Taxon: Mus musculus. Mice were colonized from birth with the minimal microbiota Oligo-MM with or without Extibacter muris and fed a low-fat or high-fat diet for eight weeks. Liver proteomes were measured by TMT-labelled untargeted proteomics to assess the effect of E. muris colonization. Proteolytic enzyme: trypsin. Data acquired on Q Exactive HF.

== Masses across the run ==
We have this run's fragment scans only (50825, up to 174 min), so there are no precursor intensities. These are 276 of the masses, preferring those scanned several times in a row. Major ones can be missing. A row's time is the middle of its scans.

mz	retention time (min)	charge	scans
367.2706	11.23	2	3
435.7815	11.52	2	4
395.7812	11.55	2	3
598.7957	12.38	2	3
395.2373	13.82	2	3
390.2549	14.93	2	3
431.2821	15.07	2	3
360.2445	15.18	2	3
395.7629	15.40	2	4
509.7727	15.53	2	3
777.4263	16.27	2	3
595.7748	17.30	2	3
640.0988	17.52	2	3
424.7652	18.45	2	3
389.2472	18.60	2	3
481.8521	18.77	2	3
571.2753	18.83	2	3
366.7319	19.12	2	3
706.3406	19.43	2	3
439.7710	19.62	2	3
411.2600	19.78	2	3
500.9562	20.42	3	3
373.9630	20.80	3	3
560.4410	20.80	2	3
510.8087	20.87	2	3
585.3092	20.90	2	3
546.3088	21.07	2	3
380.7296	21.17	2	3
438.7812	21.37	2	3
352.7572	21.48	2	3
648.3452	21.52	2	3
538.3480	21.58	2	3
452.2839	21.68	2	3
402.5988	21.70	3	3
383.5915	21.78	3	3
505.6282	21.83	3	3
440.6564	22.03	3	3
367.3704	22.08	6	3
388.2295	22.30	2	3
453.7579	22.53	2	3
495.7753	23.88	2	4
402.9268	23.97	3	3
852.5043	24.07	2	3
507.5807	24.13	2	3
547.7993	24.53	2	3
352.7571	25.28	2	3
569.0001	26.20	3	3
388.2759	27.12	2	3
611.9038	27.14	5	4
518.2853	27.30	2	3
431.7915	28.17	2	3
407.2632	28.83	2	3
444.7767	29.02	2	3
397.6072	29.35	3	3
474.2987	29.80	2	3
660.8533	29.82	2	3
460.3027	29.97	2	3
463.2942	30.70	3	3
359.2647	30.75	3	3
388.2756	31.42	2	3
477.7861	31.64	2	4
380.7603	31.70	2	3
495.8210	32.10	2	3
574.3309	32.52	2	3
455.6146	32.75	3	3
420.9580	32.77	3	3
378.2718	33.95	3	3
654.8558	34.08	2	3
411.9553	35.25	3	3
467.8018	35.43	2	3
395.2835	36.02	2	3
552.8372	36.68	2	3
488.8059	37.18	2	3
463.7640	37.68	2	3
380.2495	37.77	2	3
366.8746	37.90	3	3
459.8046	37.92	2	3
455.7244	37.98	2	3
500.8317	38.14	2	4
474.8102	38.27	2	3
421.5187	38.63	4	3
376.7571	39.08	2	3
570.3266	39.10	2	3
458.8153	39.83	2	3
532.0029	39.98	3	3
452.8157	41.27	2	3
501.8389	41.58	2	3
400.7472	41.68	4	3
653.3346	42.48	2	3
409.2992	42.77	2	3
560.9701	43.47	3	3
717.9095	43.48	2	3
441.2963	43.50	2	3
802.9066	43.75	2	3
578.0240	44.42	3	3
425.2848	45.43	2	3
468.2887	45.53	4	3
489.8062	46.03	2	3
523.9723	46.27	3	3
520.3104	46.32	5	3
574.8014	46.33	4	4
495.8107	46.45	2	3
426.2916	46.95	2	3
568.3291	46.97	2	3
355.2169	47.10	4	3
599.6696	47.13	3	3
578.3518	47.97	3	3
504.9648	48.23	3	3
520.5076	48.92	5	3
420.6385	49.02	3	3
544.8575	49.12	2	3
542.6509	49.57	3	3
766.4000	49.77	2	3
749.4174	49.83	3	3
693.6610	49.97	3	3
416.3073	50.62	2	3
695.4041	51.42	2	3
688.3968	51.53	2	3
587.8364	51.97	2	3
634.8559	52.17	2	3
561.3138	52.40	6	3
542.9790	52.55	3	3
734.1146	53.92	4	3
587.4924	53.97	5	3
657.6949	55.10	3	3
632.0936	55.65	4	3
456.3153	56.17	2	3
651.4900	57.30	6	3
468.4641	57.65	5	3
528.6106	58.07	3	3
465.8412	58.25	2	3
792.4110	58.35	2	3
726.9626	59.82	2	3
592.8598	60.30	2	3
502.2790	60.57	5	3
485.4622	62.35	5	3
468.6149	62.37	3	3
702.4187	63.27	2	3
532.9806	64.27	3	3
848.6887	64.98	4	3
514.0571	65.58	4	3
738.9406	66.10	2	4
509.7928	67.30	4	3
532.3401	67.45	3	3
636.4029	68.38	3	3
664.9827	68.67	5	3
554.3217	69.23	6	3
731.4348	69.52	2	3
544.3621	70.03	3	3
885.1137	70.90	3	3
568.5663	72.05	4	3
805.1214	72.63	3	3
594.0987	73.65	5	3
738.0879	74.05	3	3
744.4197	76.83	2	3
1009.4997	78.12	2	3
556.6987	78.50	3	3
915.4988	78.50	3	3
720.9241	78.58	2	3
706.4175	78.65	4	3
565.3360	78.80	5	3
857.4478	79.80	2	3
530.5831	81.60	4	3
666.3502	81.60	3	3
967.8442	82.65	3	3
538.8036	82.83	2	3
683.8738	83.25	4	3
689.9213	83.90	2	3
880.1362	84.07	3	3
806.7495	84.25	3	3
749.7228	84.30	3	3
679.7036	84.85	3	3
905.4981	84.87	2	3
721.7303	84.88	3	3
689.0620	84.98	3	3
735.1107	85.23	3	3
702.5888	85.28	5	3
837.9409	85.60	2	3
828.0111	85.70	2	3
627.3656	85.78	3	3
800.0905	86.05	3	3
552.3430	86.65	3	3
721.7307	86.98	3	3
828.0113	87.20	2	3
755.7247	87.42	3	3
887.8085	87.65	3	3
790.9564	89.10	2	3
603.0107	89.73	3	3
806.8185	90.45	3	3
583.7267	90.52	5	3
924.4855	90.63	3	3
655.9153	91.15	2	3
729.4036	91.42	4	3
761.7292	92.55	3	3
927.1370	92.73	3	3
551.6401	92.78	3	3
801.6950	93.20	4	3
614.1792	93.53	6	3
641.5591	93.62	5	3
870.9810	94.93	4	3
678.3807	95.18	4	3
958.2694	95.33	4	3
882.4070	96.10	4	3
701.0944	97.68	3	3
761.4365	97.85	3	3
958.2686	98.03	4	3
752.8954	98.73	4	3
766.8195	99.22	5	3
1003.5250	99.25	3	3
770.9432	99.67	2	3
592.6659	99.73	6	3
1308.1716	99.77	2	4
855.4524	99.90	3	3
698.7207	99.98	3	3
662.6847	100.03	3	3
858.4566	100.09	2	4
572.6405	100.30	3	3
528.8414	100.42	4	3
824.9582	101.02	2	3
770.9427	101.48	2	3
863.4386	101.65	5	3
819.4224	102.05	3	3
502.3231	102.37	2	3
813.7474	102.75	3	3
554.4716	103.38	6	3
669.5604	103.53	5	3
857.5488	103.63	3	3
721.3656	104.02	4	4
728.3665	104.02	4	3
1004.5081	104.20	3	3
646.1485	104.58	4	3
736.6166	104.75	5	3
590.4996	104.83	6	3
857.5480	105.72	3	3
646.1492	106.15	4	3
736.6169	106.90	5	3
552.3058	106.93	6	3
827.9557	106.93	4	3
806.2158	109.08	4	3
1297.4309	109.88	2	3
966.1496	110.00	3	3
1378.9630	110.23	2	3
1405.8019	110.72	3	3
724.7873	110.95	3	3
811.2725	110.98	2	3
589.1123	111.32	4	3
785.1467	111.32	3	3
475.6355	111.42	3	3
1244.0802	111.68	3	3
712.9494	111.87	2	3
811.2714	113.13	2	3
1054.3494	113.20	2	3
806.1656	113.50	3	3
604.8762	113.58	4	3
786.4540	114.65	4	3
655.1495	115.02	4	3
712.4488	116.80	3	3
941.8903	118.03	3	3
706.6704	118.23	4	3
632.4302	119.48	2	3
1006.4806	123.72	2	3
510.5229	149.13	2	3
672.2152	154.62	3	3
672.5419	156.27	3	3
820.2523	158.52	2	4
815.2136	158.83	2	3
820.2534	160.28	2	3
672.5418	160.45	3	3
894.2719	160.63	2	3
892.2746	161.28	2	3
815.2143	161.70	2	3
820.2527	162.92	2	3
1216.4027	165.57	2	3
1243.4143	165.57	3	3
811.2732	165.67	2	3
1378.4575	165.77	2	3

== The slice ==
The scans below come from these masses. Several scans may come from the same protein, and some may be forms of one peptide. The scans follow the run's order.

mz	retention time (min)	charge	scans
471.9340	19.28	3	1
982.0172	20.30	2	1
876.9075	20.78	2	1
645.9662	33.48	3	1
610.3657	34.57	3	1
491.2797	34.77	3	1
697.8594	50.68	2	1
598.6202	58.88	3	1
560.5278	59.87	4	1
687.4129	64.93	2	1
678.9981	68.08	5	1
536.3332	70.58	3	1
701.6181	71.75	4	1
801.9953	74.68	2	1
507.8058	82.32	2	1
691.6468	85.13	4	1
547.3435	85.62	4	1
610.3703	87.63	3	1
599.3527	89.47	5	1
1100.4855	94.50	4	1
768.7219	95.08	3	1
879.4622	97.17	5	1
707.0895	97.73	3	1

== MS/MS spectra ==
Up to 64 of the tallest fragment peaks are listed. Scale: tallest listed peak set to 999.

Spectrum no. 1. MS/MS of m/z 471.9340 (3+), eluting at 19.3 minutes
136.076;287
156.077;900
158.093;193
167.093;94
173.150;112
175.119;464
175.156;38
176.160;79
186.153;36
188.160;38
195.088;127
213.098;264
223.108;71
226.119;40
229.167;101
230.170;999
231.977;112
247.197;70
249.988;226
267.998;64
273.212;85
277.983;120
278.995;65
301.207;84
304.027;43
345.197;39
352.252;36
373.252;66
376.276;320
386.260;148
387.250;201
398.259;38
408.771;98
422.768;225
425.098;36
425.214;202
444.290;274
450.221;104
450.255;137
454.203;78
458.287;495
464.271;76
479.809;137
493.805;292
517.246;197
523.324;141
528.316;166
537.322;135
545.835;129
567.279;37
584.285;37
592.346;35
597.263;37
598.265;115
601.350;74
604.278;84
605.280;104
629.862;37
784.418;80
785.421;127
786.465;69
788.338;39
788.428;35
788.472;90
Hits:
- (tmt)-GK(tmt)EAAASQGH	0.99
Assigned peaks: y1 at 156.077; y2-18 at 195.088; y2 at 213.098; whole tag at 230.170; b3^2+ at 387.250; b4^2+ at 422.768; b5^2+ at 458.287; b6^2+ at 493.805; b7-18^2+ at 528.316; b7^2+ at 537.322; b8-18^2+ at 592.346; b8^2+ at 601.350; b9^2+ at 629.862

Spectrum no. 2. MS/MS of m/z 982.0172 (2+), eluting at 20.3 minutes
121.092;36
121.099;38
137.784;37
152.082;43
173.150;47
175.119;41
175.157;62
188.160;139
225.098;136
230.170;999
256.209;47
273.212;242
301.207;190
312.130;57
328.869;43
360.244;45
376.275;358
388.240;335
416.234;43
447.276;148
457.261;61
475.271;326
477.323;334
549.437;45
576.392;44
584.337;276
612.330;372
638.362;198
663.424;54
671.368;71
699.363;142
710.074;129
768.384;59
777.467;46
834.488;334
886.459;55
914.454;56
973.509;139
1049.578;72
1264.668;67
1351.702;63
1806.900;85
Hits:
- (tmt)-ASSHSSQSQGGGSVTK(tmt)	0.99
Assigned peaks: internal SH at 225.098; whole tag at 230.170; a1 at 273.212; b1 at 301.207; internal SSH at 312.130; a2 at 360.244; y1 at 376.275; b2 at 388.240; a3 at 447.276; b3-18 at 457.261; b3 at 475.271; y2 at 477.323; y3 at 576.392; a4 at 584.337; b4 at 612.330; y4 at 663.424; a5 at 671.368; b5 at 699.363; b6-18 at 768.384; y6 at 777.467; y7 at 834.488; a7 at 886.459; b7 at 914.454; precursor-17^2+ at 973.509; y9 at 1049.578; y11 at 1264.668; y12 at 1351.702

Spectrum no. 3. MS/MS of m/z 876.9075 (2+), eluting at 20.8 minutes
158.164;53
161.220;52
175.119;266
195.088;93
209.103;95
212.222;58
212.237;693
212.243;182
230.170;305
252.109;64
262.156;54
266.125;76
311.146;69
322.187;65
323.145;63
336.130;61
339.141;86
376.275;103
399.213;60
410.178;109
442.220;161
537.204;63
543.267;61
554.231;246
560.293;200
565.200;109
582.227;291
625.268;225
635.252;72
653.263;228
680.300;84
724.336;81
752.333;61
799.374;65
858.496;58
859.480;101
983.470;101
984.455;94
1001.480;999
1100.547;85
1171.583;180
Hits:
- NESGGHAVPAGSETHFR	0.90
Assigned peaks: y1 at 175.119; internal GH at 195.088; internal HA at 209.103; internal GGH at 252.109; internal GHA at 266.125; y2 at 322.187; internal GGHA at 323.145; internal SGGH at 339.141; y3-17 at 442.220; y4-17 at 543.267; a6 at 554.231; y4 at 560.293; b6-17 at 565.200; b6 at 582.227; a7 at 625.268; b7-18 at 635.252; b7 at 653.263; a8 at 724.336; b8 at 752.333; y9-18 at 983.470; y9-17 at 984.455; y9 at 1001.480; y10 at 1100.547; y11 at 1171.583

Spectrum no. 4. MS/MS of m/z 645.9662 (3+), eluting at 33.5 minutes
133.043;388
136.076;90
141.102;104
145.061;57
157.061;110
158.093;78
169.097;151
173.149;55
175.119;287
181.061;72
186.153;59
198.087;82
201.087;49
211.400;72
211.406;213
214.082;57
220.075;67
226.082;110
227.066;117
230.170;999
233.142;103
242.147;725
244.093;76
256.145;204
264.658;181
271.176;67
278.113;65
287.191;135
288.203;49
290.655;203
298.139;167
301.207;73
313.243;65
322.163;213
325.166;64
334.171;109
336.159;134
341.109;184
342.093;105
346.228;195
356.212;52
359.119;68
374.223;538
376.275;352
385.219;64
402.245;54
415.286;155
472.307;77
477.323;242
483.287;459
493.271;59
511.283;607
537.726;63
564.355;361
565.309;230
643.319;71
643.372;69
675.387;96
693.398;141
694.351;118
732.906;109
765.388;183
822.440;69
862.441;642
Hits:
- (tmt)-GSHC(cam)SGSGDPAEYNLR	0.99
Assigned peaks: Imm-C(cam) at 133.043; Imm-Y at 136.076; y1-17 at 158.093; y1 at 175.119; whole tag at 230.170; b3^2+ at 256.145; y2-17 at 271.176; b1 at 287.191; y2 at 288.203; internal PAE at 298.139; b4^2+ at 336.159; a2 at 346.228; b2-18 at 356.212; b2 at 374.223; y3-17 at 385.219; y3 at 402.245; a3 at 483.287; b3-18 at 493.271; b3 at 511.283; b9^2+ at 537.726; y4 at 565.309; y5 at 694.351; y6 at 765.388; y7 at 862.441

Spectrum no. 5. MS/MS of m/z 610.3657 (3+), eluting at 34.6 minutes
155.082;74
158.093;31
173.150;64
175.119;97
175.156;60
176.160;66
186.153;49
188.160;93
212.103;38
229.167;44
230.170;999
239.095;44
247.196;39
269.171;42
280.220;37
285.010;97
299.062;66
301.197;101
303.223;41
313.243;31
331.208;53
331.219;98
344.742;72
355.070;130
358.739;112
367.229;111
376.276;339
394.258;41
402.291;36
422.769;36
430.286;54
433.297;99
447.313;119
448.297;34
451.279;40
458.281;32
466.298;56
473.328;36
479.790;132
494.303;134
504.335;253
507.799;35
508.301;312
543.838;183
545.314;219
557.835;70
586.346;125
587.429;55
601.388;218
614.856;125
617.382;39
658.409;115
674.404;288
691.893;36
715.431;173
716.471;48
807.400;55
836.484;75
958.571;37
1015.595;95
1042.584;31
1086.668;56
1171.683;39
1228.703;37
Hits:
- (tmt)-K(tmt)EAGGGGVGGPGAK(tmt)	0.99
Assigned peaks: internal GP at 155.082; internal GGP at 212.103; whole tag at 230.170; y4^2+ at 301.197; b2^2+ at 358.739; y1 at 376.276; b3^2+ at 394.258; b4^2+ at 422.769; y2-17 at 430.286; y2 at 447.313; b5^2+ at 451.279; b6^2+ at 479.790; y3 at 504.335; b7^2+ at 508.301; b8^2+ at 557.835; b9^2+ at 586.346; b1 at 587.429; y4 at 601.388; b10^2+ at 614.856; y5 at 658.409; b12^2+ at 691.893; y6 at 715.431; b2 at 716.471; b6 at 958.571; b7 at 1015.595; y11 at 1042.584; b9 at 1171.683; b10 at 1228.703

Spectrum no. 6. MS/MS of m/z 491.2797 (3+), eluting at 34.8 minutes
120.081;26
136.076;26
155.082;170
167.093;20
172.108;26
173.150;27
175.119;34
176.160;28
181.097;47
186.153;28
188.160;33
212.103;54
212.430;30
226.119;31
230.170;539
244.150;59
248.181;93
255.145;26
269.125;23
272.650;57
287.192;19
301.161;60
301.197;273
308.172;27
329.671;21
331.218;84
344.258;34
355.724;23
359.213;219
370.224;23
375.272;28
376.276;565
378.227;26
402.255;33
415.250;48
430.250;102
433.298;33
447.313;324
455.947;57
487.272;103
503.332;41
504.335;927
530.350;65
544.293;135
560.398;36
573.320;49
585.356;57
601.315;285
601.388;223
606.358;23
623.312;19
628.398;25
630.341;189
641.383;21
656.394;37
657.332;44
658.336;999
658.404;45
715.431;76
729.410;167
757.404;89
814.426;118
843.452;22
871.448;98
Relative to scan 5, this peptide measures about 357.26 Da lighter. Shared peaks include scan 5's y1, y2, y3, y4, y4^2+, y5 and y6. Shifted by that mass: that scan's b2 to 359.213 (b1 here), b6 to 601.315 (b5 here), b7 to 658.336 (b6 here), b9 to 814.426 (b8 here), b10 to 871.448 (b9 here).
Hits:
- (tmt)-EAGGGGVGGPGAK(tmt)	0.99
Assigned peaks: internal GP at 155.082; internal GGP at 212.103; internal PGA at 226.119; whole tag at 230.170; internal GGPG at 269.125; y4^2+ at 301.197; a1 at 331.218; b1 at 359.213; y1 at 376.276; a2 at 402.255; b2 at 430.250; y2 at 447.313; b3 at 487.272; y3 at 504.335; b4 at 544.293; a5 at 573.320; b5 at 601.315; y4 at 601.388; a6 at 630.341; y5-17 at 641.383; b6 at 658.336; y5 at 658.404; y6 at 715.431; a7 at 729.410; b7 at 757.404; b8 at 814.426; a9 at 843.452; b9 at 871.448

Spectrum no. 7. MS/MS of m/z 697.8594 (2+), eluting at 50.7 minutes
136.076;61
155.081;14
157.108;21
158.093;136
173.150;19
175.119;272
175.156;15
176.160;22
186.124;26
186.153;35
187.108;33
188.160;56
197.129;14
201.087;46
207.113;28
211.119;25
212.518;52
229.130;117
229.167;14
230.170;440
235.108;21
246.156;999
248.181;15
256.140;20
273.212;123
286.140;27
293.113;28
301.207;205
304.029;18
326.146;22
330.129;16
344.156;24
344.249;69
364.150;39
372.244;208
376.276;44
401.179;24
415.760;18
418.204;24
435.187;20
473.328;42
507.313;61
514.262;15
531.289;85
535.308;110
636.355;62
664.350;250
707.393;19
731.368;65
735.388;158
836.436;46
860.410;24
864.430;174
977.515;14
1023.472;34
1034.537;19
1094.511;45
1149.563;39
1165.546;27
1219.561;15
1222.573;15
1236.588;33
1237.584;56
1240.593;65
Hits:
- (tmt)-AAYEAELGDAR	0.99
Assigned peaks: Imm-Y at 136.076; y1-18 at 157.108; y1-17 at 158.093; y1 at 175.119; internal EA at 201.087; internal AY-28 at 207.113; y2-17 at 229.130; whole tag at 230.170; internal AY at 235.108; y2 at 246.156; a1 at 273.212; internal LGD at 286.140; internal YE at 293.113; b1 at 301.207; internal EAE at 330.129; y3-17 at 344.156; a2 at 344.249; internal AYE at 364.150; b2 at 372.244; y4-17 at 401.179; y4 at 418.204; internal AYEA at 435.187; a3 at 507.313; y5-17 at 514.262; y5 at 531.289; b3 at 535.308; a4 at 636.355; b4 at 664.350; a5 at 707.393; y7 at 731.368; b5 at 735.388; a6 at 836.436; y8 at 860.410; b6 at 864.430; b7 at 977.515; y9 at 1023.472; b8 at 1034.537; y10 at 1094.511; b9 at 1149.563

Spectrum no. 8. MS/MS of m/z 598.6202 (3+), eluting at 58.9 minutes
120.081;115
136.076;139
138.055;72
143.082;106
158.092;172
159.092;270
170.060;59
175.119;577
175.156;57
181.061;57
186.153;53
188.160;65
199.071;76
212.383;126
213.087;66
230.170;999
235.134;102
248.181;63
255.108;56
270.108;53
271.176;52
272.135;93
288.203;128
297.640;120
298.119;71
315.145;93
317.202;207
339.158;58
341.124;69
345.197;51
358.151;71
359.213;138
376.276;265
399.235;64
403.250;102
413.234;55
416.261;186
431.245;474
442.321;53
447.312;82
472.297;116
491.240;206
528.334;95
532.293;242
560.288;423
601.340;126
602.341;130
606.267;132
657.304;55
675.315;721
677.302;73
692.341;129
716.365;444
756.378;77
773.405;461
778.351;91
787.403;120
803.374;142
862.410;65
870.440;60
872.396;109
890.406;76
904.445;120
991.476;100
Hits:
- (tmt)-SNEDQSMGNWQIR	0.99
Assigned peaks: y1-17 at 158.092; Imm-W at 159.092; y1 at 175.119; whole tag at 230.170; y2-17 at 271.176; y2 at 288.203; internal WQ at 315.145; b1 at 317.202; internal GNW at 358.151; y3-17 at 399.235; a2 at 403.250; b2-18 at 413.234; y3 at 416.261; b2 at 431.245; a3 at 532.293; b3 at 560.288; y4 at 602.341; b4-18 at 657.304; b4 at 675.315; y6-17 at 756.378; y6 at 773.405; b5 at 803.374; a6 at 862.410; b6-18 at 872.396; b6 at 890.406; y7 at 904.445; y8 at 991.476

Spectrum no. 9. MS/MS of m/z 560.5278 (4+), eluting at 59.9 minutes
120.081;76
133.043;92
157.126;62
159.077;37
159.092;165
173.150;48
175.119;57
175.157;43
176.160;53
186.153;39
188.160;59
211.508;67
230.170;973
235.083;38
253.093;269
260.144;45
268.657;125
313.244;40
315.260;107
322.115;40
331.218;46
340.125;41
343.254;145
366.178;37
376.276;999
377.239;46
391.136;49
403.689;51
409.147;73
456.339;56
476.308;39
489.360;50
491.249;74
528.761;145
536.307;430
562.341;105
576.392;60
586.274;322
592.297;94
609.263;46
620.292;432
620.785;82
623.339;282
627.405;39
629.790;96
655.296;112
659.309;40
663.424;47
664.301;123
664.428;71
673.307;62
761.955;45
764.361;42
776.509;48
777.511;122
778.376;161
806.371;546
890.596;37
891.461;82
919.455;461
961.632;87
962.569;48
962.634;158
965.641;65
Hits:
- (tmt)-TC(cam)EWIHDSSLSASC(cam)K(tmt)	0.99
Assigned peaks: Imm-C(cam) at 133.043; internal SA at 159.077; Imm-W at 159.092; whole tag at 230.170; internal HD at 253.093; y2-17^2+ at 260.144; y2^2+ at 268.657; internal HDS-18 at 322.115; b1 at 331.218; internal HDS at 340.125; internal IHD at 366.178; y1 at 376.276; b2 at 491.249; b6^2+ at 528.761; y2 at 536.307; b7^2+ at 586.274; y9^2+ at 592.297; b3 at 620.292; b8-18^2+ at 620.785; y3 at 623.339; b8^2+ at 629.790; b9-18^2+ at 664.301; b9^2+ at 673.307; b11-18^2+ at 764.361; a4 at 778.376; b4 at 806.371; a5 at 891.461; b5 at 919.455

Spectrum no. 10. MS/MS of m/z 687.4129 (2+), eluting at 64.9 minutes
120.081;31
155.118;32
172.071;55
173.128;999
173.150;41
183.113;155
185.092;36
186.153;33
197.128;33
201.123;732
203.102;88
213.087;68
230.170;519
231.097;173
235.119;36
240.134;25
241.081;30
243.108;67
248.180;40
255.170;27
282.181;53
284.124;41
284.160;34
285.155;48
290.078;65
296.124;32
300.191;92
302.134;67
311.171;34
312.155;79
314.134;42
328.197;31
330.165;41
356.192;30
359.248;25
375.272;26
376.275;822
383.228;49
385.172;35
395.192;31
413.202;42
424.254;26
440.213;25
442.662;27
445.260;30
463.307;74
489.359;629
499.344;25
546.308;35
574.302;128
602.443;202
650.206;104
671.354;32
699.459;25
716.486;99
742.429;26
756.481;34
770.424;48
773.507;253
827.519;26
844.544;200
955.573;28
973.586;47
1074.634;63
Hits:
- TVVTEAGNLLK(tmt)	0.99
Assigned peaks: internal GN at 172.071; a2 at 173.128; b2-18 at 183.113; b2 at 201.123; internal TE-28 at 203.102; internal TE-18 at 213.087; whole tag at 230.170; internal TE at 231.097; internal AGN at 243.108; b3-18 at 282.181; internal TEA-18 at 284.124; internal GNL at 285.155; b3 at 300.191; internal TEA at 302.134; internal VTE-18 at 312.155; internal VTE at 330.165; internal AGNL at 356.192; y1-17 at 359.248; y1 at 376.275; b4-18 at 383.228; y2 at 489.359; y3 at 602.443; y4-17 at 699.459; y4 at 716.486; y5-17 at 756.481; y5 at 773.507; y6-17 at 827.519; y6 at 844.544; y7-18 at 955.573; y7 at 973.586; y8 at 1074.634

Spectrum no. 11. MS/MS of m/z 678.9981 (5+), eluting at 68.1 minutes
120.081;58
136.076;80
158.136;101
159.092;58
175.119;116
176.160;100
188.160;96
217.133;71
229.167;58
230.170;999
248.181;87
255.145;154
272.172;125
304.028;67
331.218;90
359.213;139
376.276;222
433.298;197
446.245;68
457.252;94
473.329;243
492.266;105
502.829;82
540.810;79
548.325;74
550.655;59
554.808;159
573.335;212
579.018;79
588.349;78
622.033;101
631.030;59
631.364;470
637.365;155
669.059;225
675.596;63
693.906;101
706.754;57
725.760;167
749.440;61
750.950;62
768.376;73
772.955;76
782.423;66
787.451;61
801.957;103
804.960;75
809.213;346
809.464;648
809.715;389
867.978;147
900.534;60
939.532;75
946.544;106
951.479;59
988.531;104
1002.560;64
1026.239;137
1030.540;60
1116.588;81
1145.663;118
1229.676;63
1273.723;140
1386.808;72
Hits: no peptide assigned

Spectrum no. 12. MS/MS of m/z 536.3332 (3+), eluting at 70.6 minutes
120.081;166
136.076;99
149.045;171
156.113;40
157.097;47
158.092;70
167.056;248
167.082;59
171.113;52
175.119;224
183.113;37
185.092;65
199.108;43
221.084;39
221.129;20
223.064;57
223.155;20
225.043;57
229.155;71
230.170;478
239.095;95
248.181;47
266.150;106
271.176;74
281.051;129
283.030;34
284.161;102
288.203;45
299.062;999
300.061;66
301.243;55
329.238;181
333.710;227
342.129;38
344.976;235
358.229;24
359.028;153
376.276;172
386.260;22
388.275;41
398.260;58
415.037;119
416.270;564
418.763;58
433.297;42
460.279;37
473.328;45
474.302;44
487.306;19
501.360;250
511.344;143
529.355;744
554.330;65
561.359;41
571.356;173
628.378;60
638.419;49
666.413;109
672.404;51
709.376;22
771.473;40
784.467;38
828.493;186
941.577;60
Hits:
- (tmt)-VSLHLGVTPSVLR	0.99
Assigned peaks: internal GV at 157.097; y1-17 at 158.092; internal PS-18 at 167.082; internal LG at 171.113; y1 at 175.119; internal PS at 185.092; internal TP at 199.108; whole tag at 230.170; internal PSV-18 at 266.150; y2-17 at 271.176; internal PSV at 284.161; y2 at 288.203; a1 at 301.243; b1 at 329.238; b4^2+ at 333.710; a2 at 388.275; b2-18 at 398.260; b2 at 416.270; b6^2+ at 418.763; y4 at 474.302; a3 at 501.360; b3-18 at 511.344; b3 at 529.355; y5-17 at 554.330; y5 at 571.356; a4 at 638.419; b4 at 666.413; y6 at 672.404; y7 at 771.473; y8 at 828.493; y9 at 941.577

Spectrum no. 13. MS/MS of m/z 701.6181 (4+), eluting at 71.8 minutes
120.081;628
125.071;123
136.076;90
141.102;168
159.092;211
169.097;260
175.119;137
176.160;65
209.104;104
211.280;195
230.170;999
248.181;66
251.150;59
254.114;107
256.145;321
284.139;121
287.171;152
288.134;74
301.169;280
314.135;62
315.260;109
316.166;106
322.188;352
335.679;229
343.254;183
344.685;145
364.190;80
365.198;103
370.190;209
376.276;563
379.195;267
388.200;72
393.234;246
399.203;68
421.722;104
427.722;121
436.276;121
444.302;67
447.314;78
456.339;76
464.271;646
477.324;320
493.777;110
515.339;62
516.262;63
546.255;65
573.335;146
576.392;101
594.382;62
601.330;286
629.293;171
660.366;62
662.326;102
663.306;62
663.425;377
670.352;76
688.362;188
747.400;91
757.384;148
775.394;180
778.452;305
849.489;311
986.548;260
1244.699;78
Hits:
- (tmt)-YAHSSPWPAFTETIHADSVTK(tmt)	0.99
Assigned peaks: Imm-F at 120.081; Imm-Y at 136.076; internal PA-28 at 141.102; Imm-W at 159.092; internal PA at 169.097; internal AH at 209.104; whole tag at 230.170; internal IH at 251.150; internal PW-28 at 256.145; internal PW at 284.139; b3^2+ at 301.169; internal PAF at 316.166; internal IHA at 322.188; b4-18^2+ at 335.679; b4^2+ at 344.685; y1 at 376.276; b5-18^2+ at 379.195; b5^2+ at 388.200; b1 at 393.234; b6-18^2+ at 427.722; a2 at 436.276; b2 at 464.271; y2 at 477.324; y7^2+ at 493.777; internal PAFTE at 546.255; a3 at 573.335; y3 at 576.392; b3 at 601.330; a4 at 660.366; y4 at 663.425; b4-18 at 670.352; b4 at 688.362; a5 at 747.400; b5-18 at 757.384; b5 at 775.394; y5 at 778.452; y6 at 849.489; y7 at 986.548

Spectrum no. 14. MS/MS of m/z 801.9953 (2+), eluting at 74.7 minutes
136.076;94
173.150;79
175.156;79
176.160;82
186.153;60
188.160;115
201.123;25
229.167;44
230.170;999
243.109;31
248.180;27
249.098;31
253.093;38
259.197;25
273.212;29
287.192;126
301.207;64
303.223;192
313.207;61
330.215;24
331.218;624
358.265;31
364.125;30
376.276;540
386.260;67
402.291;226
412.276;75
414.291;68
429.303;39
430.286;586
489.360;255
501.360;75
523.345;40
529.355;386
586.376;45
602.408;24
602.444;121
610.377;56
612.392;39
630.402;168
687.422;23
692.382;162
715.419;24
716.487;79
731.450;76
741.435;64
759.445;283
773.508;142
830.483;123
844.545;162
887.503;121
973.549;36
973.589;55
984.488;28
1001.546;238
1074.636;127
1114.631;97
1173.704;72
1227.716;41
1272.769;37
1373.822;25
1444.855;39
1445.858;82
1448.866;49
Against scan 10, this peptide measures about 229.16 Da heavier. Recurring here: that scan's y1, y2, y3, y4, y5, y6, y7 and y8. Moved by the same mass: scan 10's b2 to 430.286, b3 to 529.355.
Hits:
- (tmt)-TVVTEAGNLLK(tmt)	0.99
Assigned peaks: internal VT at 201.123; whole tag at 230.170; internal AGN at 243.109; a1 at 303.223; b1 at 331.218; y1-18 at 358.265; y1 at 376.276; a2 at 402.291; b2-18 at 412.276; b2 at 430.286; y2 at 489.360; a3 at 501.360; b3 at 529.355; a4 at 602.408; y3 at 602.444; b4-18 at 612.392; b4 at 630.402; y4 at 716.487; a5 at 731.450; b5-18 at 741.435; b5 at 759.445; y5 at 773.508; b6 at 830.483; y6 at 844.545; b7 at 887.503; a8 at 973.549; y7 at 973.589; b8 at 1001.546; y8 at 1074.636; b9 at 1114.631; y9 at 1173.704; b10 at 1227.716; y10 at 1272.769

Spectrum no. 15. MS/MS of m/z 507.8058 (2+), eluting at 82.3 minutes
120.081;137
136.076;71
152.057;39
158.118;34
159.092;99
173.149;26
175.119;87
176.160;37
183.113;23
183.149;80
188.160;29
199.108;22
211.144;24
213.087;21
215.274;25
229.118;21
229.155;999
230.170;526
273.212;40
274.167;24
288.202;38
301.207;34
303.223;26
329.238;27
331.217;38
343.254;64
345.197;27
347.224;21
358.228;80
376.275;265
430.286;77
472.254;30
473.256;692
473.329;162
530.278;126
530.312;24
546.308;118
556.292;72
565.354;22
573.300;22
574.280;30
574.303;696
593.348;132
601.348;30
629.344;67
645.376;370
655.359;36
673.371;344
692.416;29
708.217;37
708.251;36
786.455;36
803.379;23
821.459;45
Hits:
- (tmt)-AGDTVIPL	0.98
Assigned peaks: y2-18 at 211.144; y2 at 229.155; whole tag at 230.170; a1 at 273.212; b1 at 301.207; b2 at 358.228; b3 at 473.256; a4 at 546.308; b4-18 at 556.292; b4 at 574.303; a5 at 645.376; b5-18 at 655.359; b5 at 673.371; b6 at 786.455

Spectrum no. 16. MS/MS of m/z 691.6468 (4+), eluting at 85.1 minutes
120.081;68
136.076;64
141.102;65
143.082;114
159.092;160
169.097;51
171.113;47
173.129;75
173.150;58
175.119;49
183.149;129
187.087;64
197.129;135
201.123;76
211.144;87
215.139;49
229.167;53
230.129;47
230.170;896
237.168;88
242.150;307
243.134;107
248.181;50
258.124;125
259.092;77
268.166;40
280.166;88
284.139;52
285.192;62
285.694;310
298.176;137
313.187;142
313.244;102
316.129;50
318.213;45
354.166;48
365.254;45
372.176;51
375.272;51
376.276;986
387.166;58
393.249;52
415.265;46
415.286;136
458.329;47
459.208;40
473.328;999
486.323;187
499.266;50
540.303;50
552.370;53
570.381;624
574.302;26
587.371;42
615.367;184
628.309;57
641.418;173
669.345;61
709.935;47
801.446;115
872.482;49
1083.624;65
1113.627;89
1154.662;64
Hits:
- AAVAWEAGK(tmt)PLSIEEIEVAPPK(tmt)	0.90
Assigned peaks: internal AP-28 at 141.102; b2 at 143.082; Imm-W at 159.092; internal AP at 169.097; internal AV at 171.113; internal LS-28 at 173.129; internal PL-28 at 183.149; internal LS at 201.123; internal PL at 211.144; internal IE-28 at 215.139; internal AW-28 at 230.129; whole tag at 230.170; y2^2+ at 237.168; b3 at 242.150; internal IE at 243.134; internal AW at 258.124; internal EE at 259.092; internal VAP at 268.166; internal PLS-18 at 280.166; a4 at 285.192; y3^2+ at 285.694; internal PLS at 298.176; b4 at 313.187; internal WE at 316.129; internal IEE-18 at 354.166; internal IEE at 372.176; y1 at 376.276; internal AWE at 387.166; internal GK(tmt) at 415.286; internal SIEE at 459.208; y2 at 473.328; internal AGK(tmt) at 486.323; b5 at 499.266; internal PLSIE at 540.303; y3-18 at 552.370; y3 at 570.381; internal EAGK(tmt) at 615.367; b6 at 628.309; y4 at 641.418; internal PLSIEE at 669.345; b9 at 1113.627

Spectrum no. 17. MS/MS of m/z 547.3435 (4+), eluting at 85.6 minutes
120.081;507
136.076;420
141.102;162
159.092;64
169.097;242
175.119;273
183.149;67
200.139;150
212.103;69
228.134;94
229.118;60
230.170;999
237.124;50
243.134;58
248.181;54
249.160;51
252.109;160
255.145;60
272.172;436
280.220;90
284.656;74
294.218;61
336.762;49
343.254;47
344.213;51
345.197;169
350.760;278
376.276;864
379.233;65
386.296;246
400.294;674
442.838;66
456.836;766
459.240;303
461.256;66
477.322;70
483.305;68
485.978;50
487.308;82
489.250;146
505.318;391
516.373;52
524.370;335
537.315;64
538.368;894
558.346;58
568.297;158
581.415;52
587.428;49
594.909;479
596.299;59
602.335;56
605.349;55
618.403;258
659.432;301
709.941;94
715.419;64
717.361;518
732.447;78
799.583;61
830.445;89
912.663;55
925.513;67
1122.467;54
Hits:
- (tmt)-K(tmt)LVLYLEHNLEK(tmt)	0.99
Assigned peaks: Imm-Y at 136.076; internal NL-28 at 200.139; internal NL at 228.134; whole tag at 230.170; internal LE at 243.134; internal HN at 252.109; b1^2+ at 294.218; b2^2+ at 350.760; y1 at 376.276; b3^2+ at 400.294; b4^2+ at 456.836; y2-18 at 487.308; y2 at 505.318; b5^2+ at 538.368; b1 at 587.428; b6^2+ at 594.909; y3 at 618.403; b7^2+ at 659.432; y4-17 at 715.419; y4 at 732.447; b3 at 799.583; b4 at 912.663
Likely also present: (tmt)-DGSIDLVINLPNNNTK(tmt) (4+), giving y2 at 477.322; b3 at 489.250; b4 at 602.335; b5 at 717.361; b6 at 830.445

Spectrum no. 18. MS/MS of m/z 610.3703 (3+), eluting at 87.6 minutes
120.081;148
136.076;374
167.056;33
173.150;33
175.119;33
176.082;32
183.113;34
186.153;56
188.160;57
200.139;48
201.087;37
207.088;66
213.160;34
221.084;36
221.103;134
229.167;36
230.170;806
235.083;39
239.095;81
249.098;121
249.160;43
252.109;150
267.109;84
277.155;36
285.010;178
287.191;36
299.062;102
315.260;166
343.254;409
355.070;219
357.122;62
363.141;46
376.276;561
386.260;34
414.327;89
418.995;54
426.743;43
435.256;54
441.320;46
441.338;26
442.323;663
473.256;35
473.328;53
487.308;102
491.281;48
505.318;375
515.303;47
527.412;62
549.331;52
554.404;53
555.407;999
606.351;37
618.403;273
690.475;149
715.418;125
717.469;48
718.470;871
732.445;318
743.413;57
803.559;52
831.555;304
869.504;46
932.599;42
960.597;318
Against scan 17, the neutral mass is about 357.26 Da lighter. Shared peaks include that scan's y1, y2, y3 and y4. Moved by the same mass: that scan's b3 to 442.323 (b2 here), b4 to 555.407 (b3 here).
Hits:
- (tmt)-LVLYLEHNLEK(tmt)	0.99
Assigned peaks: Imm-Y at 136.076; internal VL at 213.160; whole tag at 230.170; internal EH-18 at 249.098; internal LY-28 at 249.160; internal HN at 252.109; internal EH at 267.109; internal LY at 277.155; a1 at 315.260; b1 at 343.254; y1 at 376.276; a2 at 414.327; y5-17^2+ at 426.743; y5^2+ at 435.256; b2 at 442.323; y2-18 at 487.308; y2 at 505.318; a3 at 527.412; b7^2+ at 549.331; b3 at 555.407; b8^2+ at 606.351; y3 at 618.403; a4 at 690.475; y4-17 at 715.418; b4 at 718.470; y4 at 732.445; a5 at 803.559; b5 at 831.555; y5 at 869.504; a6 at 932.599; b6 at 960.597

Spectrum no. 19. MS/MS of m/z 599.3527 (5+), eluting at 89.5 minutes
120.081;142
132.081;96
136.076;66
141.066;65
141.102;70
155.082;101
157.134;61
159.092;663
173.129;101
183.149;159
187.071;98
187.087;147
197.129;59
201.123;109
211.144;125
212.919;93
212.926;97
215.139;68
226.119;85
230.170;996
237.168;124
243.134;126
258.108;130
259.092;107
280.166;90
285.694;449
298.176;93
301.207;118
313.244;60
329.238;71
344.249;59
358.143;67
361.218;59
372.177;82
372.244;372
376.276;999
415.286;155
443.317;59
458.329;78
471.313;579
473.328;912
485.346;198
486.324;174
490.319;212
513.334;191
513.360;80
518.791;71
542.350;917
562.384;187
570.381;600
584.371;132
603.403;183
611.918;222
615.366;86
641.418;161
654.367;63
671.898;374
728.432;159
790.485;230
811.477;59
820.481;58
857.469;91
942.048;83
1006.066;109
Compared with scan 16, this peptide measures about 229.17 Da heavier. Shared peaks include that scan's y1, y2, y2^2+, y3, y3^2+ and y4. Shifted by that mass: scan 16's b2 to 372.244, b3 to 471.313, b4 to 542.350, b5 to 728.432, b6 to 857.469.
Hits:
- (tmt)-AAVAWEAGK(tmt)PLSIEEIEVAPPK(tmt)	0.99
Assigned peaks: Imm-W at 159.092; internal LS-28 at 173.129; internal PL-28 at 183.149; internal LS at 201.123; internal PL at 211.144; internal IE-28 at 215.139; whole tag at 230.170; y2^2+ at 237.168; internal IE at 243.134; internal EAG at 258.108; internal EE at 259.092; internal PLS-18 at 280.166; y3^2+ at 285.694; internal PLS at 298.176; b1 at 301.207; a2 at 344.249; internal IEE at 372.177; b2 at 372.244; y1 at 376.276; internal GK(tmt) at 415.286; a3 at 443.317; b3 at 471.313; y2 at 473.328; internal AGK(tmt) at 486.324; b4 at 542.350; y3 at 570.381; internal EAGK(tmt) at 615.366; y4 at 641.418; b9^2+ at 671.898; b5 at 728.432; b12-18^2+ at 811.477; b12^2+ at 820.481; b6 at 857.469; b15^2+ at 1006.066

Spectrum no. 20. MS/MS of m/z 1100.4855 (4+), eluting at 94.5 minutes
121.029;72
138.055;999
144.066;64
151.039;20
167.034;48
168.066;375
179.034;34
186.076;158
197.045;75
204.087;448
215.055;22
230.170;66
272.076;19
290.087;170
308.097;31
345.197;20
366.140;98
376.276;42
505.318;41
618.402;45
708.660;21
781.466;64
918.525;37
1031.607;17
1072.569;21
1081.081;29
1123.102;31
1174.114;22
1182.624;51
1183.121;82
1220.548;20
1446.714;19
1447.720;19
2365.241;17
Hits:
- (tmt)-DN(HexNAc4Hex5NeuGc2)ATQEEILHYLEK(tmt) isolated at M+1	0.90
Assigned peaks: HexNAc fragment oxonium at 138.055; HexNAc fragment oxonium at 144.066; HexNAc-2H2O oxonium at 168.066; HexNAc-H2O oxonium at 186.076; HexNAc oxonium at 204.087; whole tag at 230.170; NeuGc-H2O oxonium at 290.087; NeuGc oxonium at 308.097; b1 at 345.197; HexHexNAc oxonium at 366.140; y1 at 376.276; y2 at 505.318; y3 at 618.402; y4 at 781.466; y5 at 918.525; y6 at 1031.607; Y0^2+ at 1081.081; Y1^2+ at 1182.624; Y1^2+ 13C at 1183.121

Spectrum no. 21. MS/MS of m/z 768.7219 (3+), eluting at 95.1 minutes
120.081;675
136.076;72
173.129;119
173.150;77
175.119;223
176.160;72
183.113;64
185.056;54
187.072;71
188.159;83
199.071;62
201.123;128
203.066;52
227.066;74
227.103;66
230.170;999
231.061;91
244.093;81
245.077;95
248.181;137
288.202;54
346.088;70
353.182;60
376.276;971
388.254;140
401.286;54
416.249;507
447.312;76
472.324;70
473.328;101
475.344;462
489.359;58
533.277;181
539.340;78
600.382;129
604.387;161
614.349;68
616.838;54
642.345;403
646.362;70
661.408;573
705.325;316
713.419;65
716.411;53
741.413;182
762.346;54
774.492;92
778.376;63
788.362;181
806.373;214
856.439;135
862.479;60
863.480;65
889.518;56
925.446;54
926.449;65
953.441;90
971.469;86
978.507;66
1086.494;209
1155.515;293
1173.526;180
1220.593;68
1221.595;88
Hits:
- (tmt)-WPEVDDDSIEDLGEVK(tmt)	0.90
Assigned peaks: internal SI-28 at 173.129; internal SI-18 at 183.113; internal DS-18 at 185.056; internal GE at 187.072; internal SI at 201.123; internal DS at 203.066; internal ED-18 at 227.066; internal PE at 227.103; whole tag at 230.170; internal DD at 231.061; internal ED at 245.077; internal DDD at 346.088; y1 at 376.276; a1 at 388.254; b1 at 416.249; y2 at 475.344; y3 at 604.387; a3 at 614.349; b3 at 642.345; y4 at 661.408; a4 at 713.419; b4 at 741.413; y5 at 774.492; b5 at 856.439; y6 at 889.518; b6 at 971.469; b7 at 1086.494; b8-18 at 1155.515; b8 at 1173.526

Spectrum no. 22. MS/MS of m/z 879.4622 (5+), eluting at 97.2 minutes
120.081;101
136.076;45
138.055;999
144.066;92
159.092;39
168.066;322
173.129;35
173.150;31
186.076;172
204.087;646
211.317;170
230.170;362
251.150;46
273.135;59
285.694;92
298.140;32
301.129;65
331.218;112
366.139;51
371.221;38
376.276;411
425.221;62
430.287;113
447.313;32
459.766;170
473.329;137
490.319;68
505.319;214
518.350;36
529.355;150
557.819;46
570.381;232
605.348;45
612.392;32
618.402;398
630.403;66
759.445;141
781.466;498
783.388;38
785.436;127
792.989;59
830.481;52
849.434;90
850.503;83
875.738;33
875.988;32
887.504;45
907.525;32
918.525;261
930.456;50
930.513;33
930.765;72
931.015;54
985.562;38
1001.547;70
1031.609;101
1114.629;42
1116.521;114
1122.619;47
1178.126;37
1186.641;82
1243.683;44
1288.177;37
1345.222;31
Hits: no peptide assigned

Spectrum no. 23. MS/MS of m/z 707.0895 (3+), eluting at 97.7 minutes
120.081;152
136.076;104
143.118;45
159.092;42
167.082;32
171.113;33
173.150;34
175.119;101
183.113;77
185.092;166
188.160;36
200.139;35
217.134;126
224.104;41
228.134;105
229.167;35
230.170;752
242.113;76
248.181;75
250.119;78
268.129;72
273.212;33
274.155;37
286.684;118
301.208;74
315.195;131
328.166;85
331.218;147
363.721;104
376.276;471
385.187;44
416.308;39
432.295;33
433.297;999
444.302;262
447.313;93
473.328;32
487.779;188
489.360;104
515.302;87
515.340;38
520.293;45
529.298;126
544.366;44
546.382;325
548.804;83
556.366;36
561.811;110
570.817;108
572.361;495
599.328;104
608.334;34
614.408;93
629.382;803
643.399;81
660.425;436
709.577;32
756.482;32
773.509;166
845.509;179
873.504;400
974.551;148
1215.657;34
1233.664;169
Hits:
- (tmt)-TLQGPFTTTGLLNLGK(tmt)	0.99
Assigned peaks: Imm-F at 120.081; internal GL-28 at 143.118; internal GL at 171.113; internal LN-28 at 200.139; internal LN at 228.134; whole tag at 230.170; b1 at 331.218; y1 at 376.276; a2 at 416.308; y2 at 433.297; b2 at 444.302; a3 at 544.366; y3 at 546.382; b3 at 572.361; b4 at 629.382; y4-17 at 643.399; y4 at 660.425; y5-17 at 756.482; y5 at 773.509; a6 at 845.509; b6 at 873.504; b7 at 974.551; b10-18 at 1215.657; b10 at 1233.664

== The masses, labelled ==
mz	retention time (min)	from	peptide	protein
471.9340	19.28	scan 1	(tmt)-GK(tmt)EAAASQGH	Msrb1
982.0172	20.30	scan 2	(tmt)-ASSHSSQSQGGGSVTK(tmt)	Lmna
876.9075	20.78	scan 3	NESGGHAVPAGSETHFR	Bola1
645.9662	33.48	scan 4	(tmt)-GSHC(cam)SGSGDPAEYNLR	Lmna
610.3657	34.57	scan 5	(tmt)-K(tmt)EAGGGGVGGPGAK(tmt)	Serbp1
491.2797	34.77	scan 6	(tmt)-EAGGGGVGGPGAK(tmt)	Serbp1
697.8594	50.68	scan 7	(tmt)-AAYEAELGDAR	Lmna
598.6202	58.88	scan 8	(tmt)-SNEDQSMGNWQIR	Lmna
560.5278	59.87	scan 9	(tmt)-TC(cam)EWIHDSSLSASC(cam)K(tmt)	Psap
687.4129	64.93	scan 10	TVVTEAGNLLK(tmt)	Psap
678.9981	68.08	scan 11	no label	-
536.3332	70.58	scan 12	(tmt)-VSLHLGVTPSVLR	Tpp1
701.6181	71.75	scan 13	(tmt)-YAHSSPWPAFTETIHADSVTK(tmt)	Msrb1
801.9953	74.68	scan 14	(tmt)-TVVTEAGNLLK(tmt)	Psap
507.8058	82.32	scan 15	(tmt)-AGDTVIPL	Adh5
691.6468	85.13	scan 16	AAVAWEAGK(tmt)PLSIEEIEVAPPK(tmt)	Adh5
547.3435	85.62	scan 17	(tmt)-K(tmt)LVLYLEHNLEK(tmt)	Psap
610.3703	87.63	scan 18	(tmt)-LVLYLEHNLEK(tmt)	Psap
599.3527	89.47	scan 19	(tmt)-AAVAWEAGK(tmt)PLSIEEIEVAPPK(tmt)	Adh5
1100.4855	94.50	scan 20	(tmt)-DN(HexNAc4Hex5NeuGc2)ATQEEILHYLEK(tmt) isolated at M+1	Psap
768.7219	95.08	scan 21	(tmt)-WPEVDDDSIEDLGEVK(tmt)	Denr
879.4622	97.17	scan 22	no label	-
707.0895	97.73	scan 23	(tmt)-TLQGPFTTTGLLNLGK(tmt)	Dhtkd1

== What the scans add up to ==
- Scans 1 and 13: 2 peptides of Methionine-R-sulfoxide reductase B1 (Msrb1, B2RUH3). These scans cover residues 37-57 and 107-116 of its 116 residues.
- Scans 2, 4, 7 and 8: 4 peptides of Prelamin-A/C (Lmna, P48678). These scans cover residues 79-89, 402-417, 458-470 and 569-584 of its 665 residues.
- Scans 5 and 6: 2 peptides of SERPINE1 mRNA-binding protein 1 (Serbp1, Q9CY58). These scans cover residues 39-52 of its 407 residues.
- Scans 9, 10, 14, 17, 18 and 20: 5 peptides of Prosaposin (Psap, Q61207). These scans cover residues 68-107 and 447-458 of its 557 residues.
- Scans 15, 16 and 19: 2 peptides of Alcohol dehydrogenase class-3 (Adh5, P28474). These scans cover residues 10-31 and 85-92 of its 374 residues.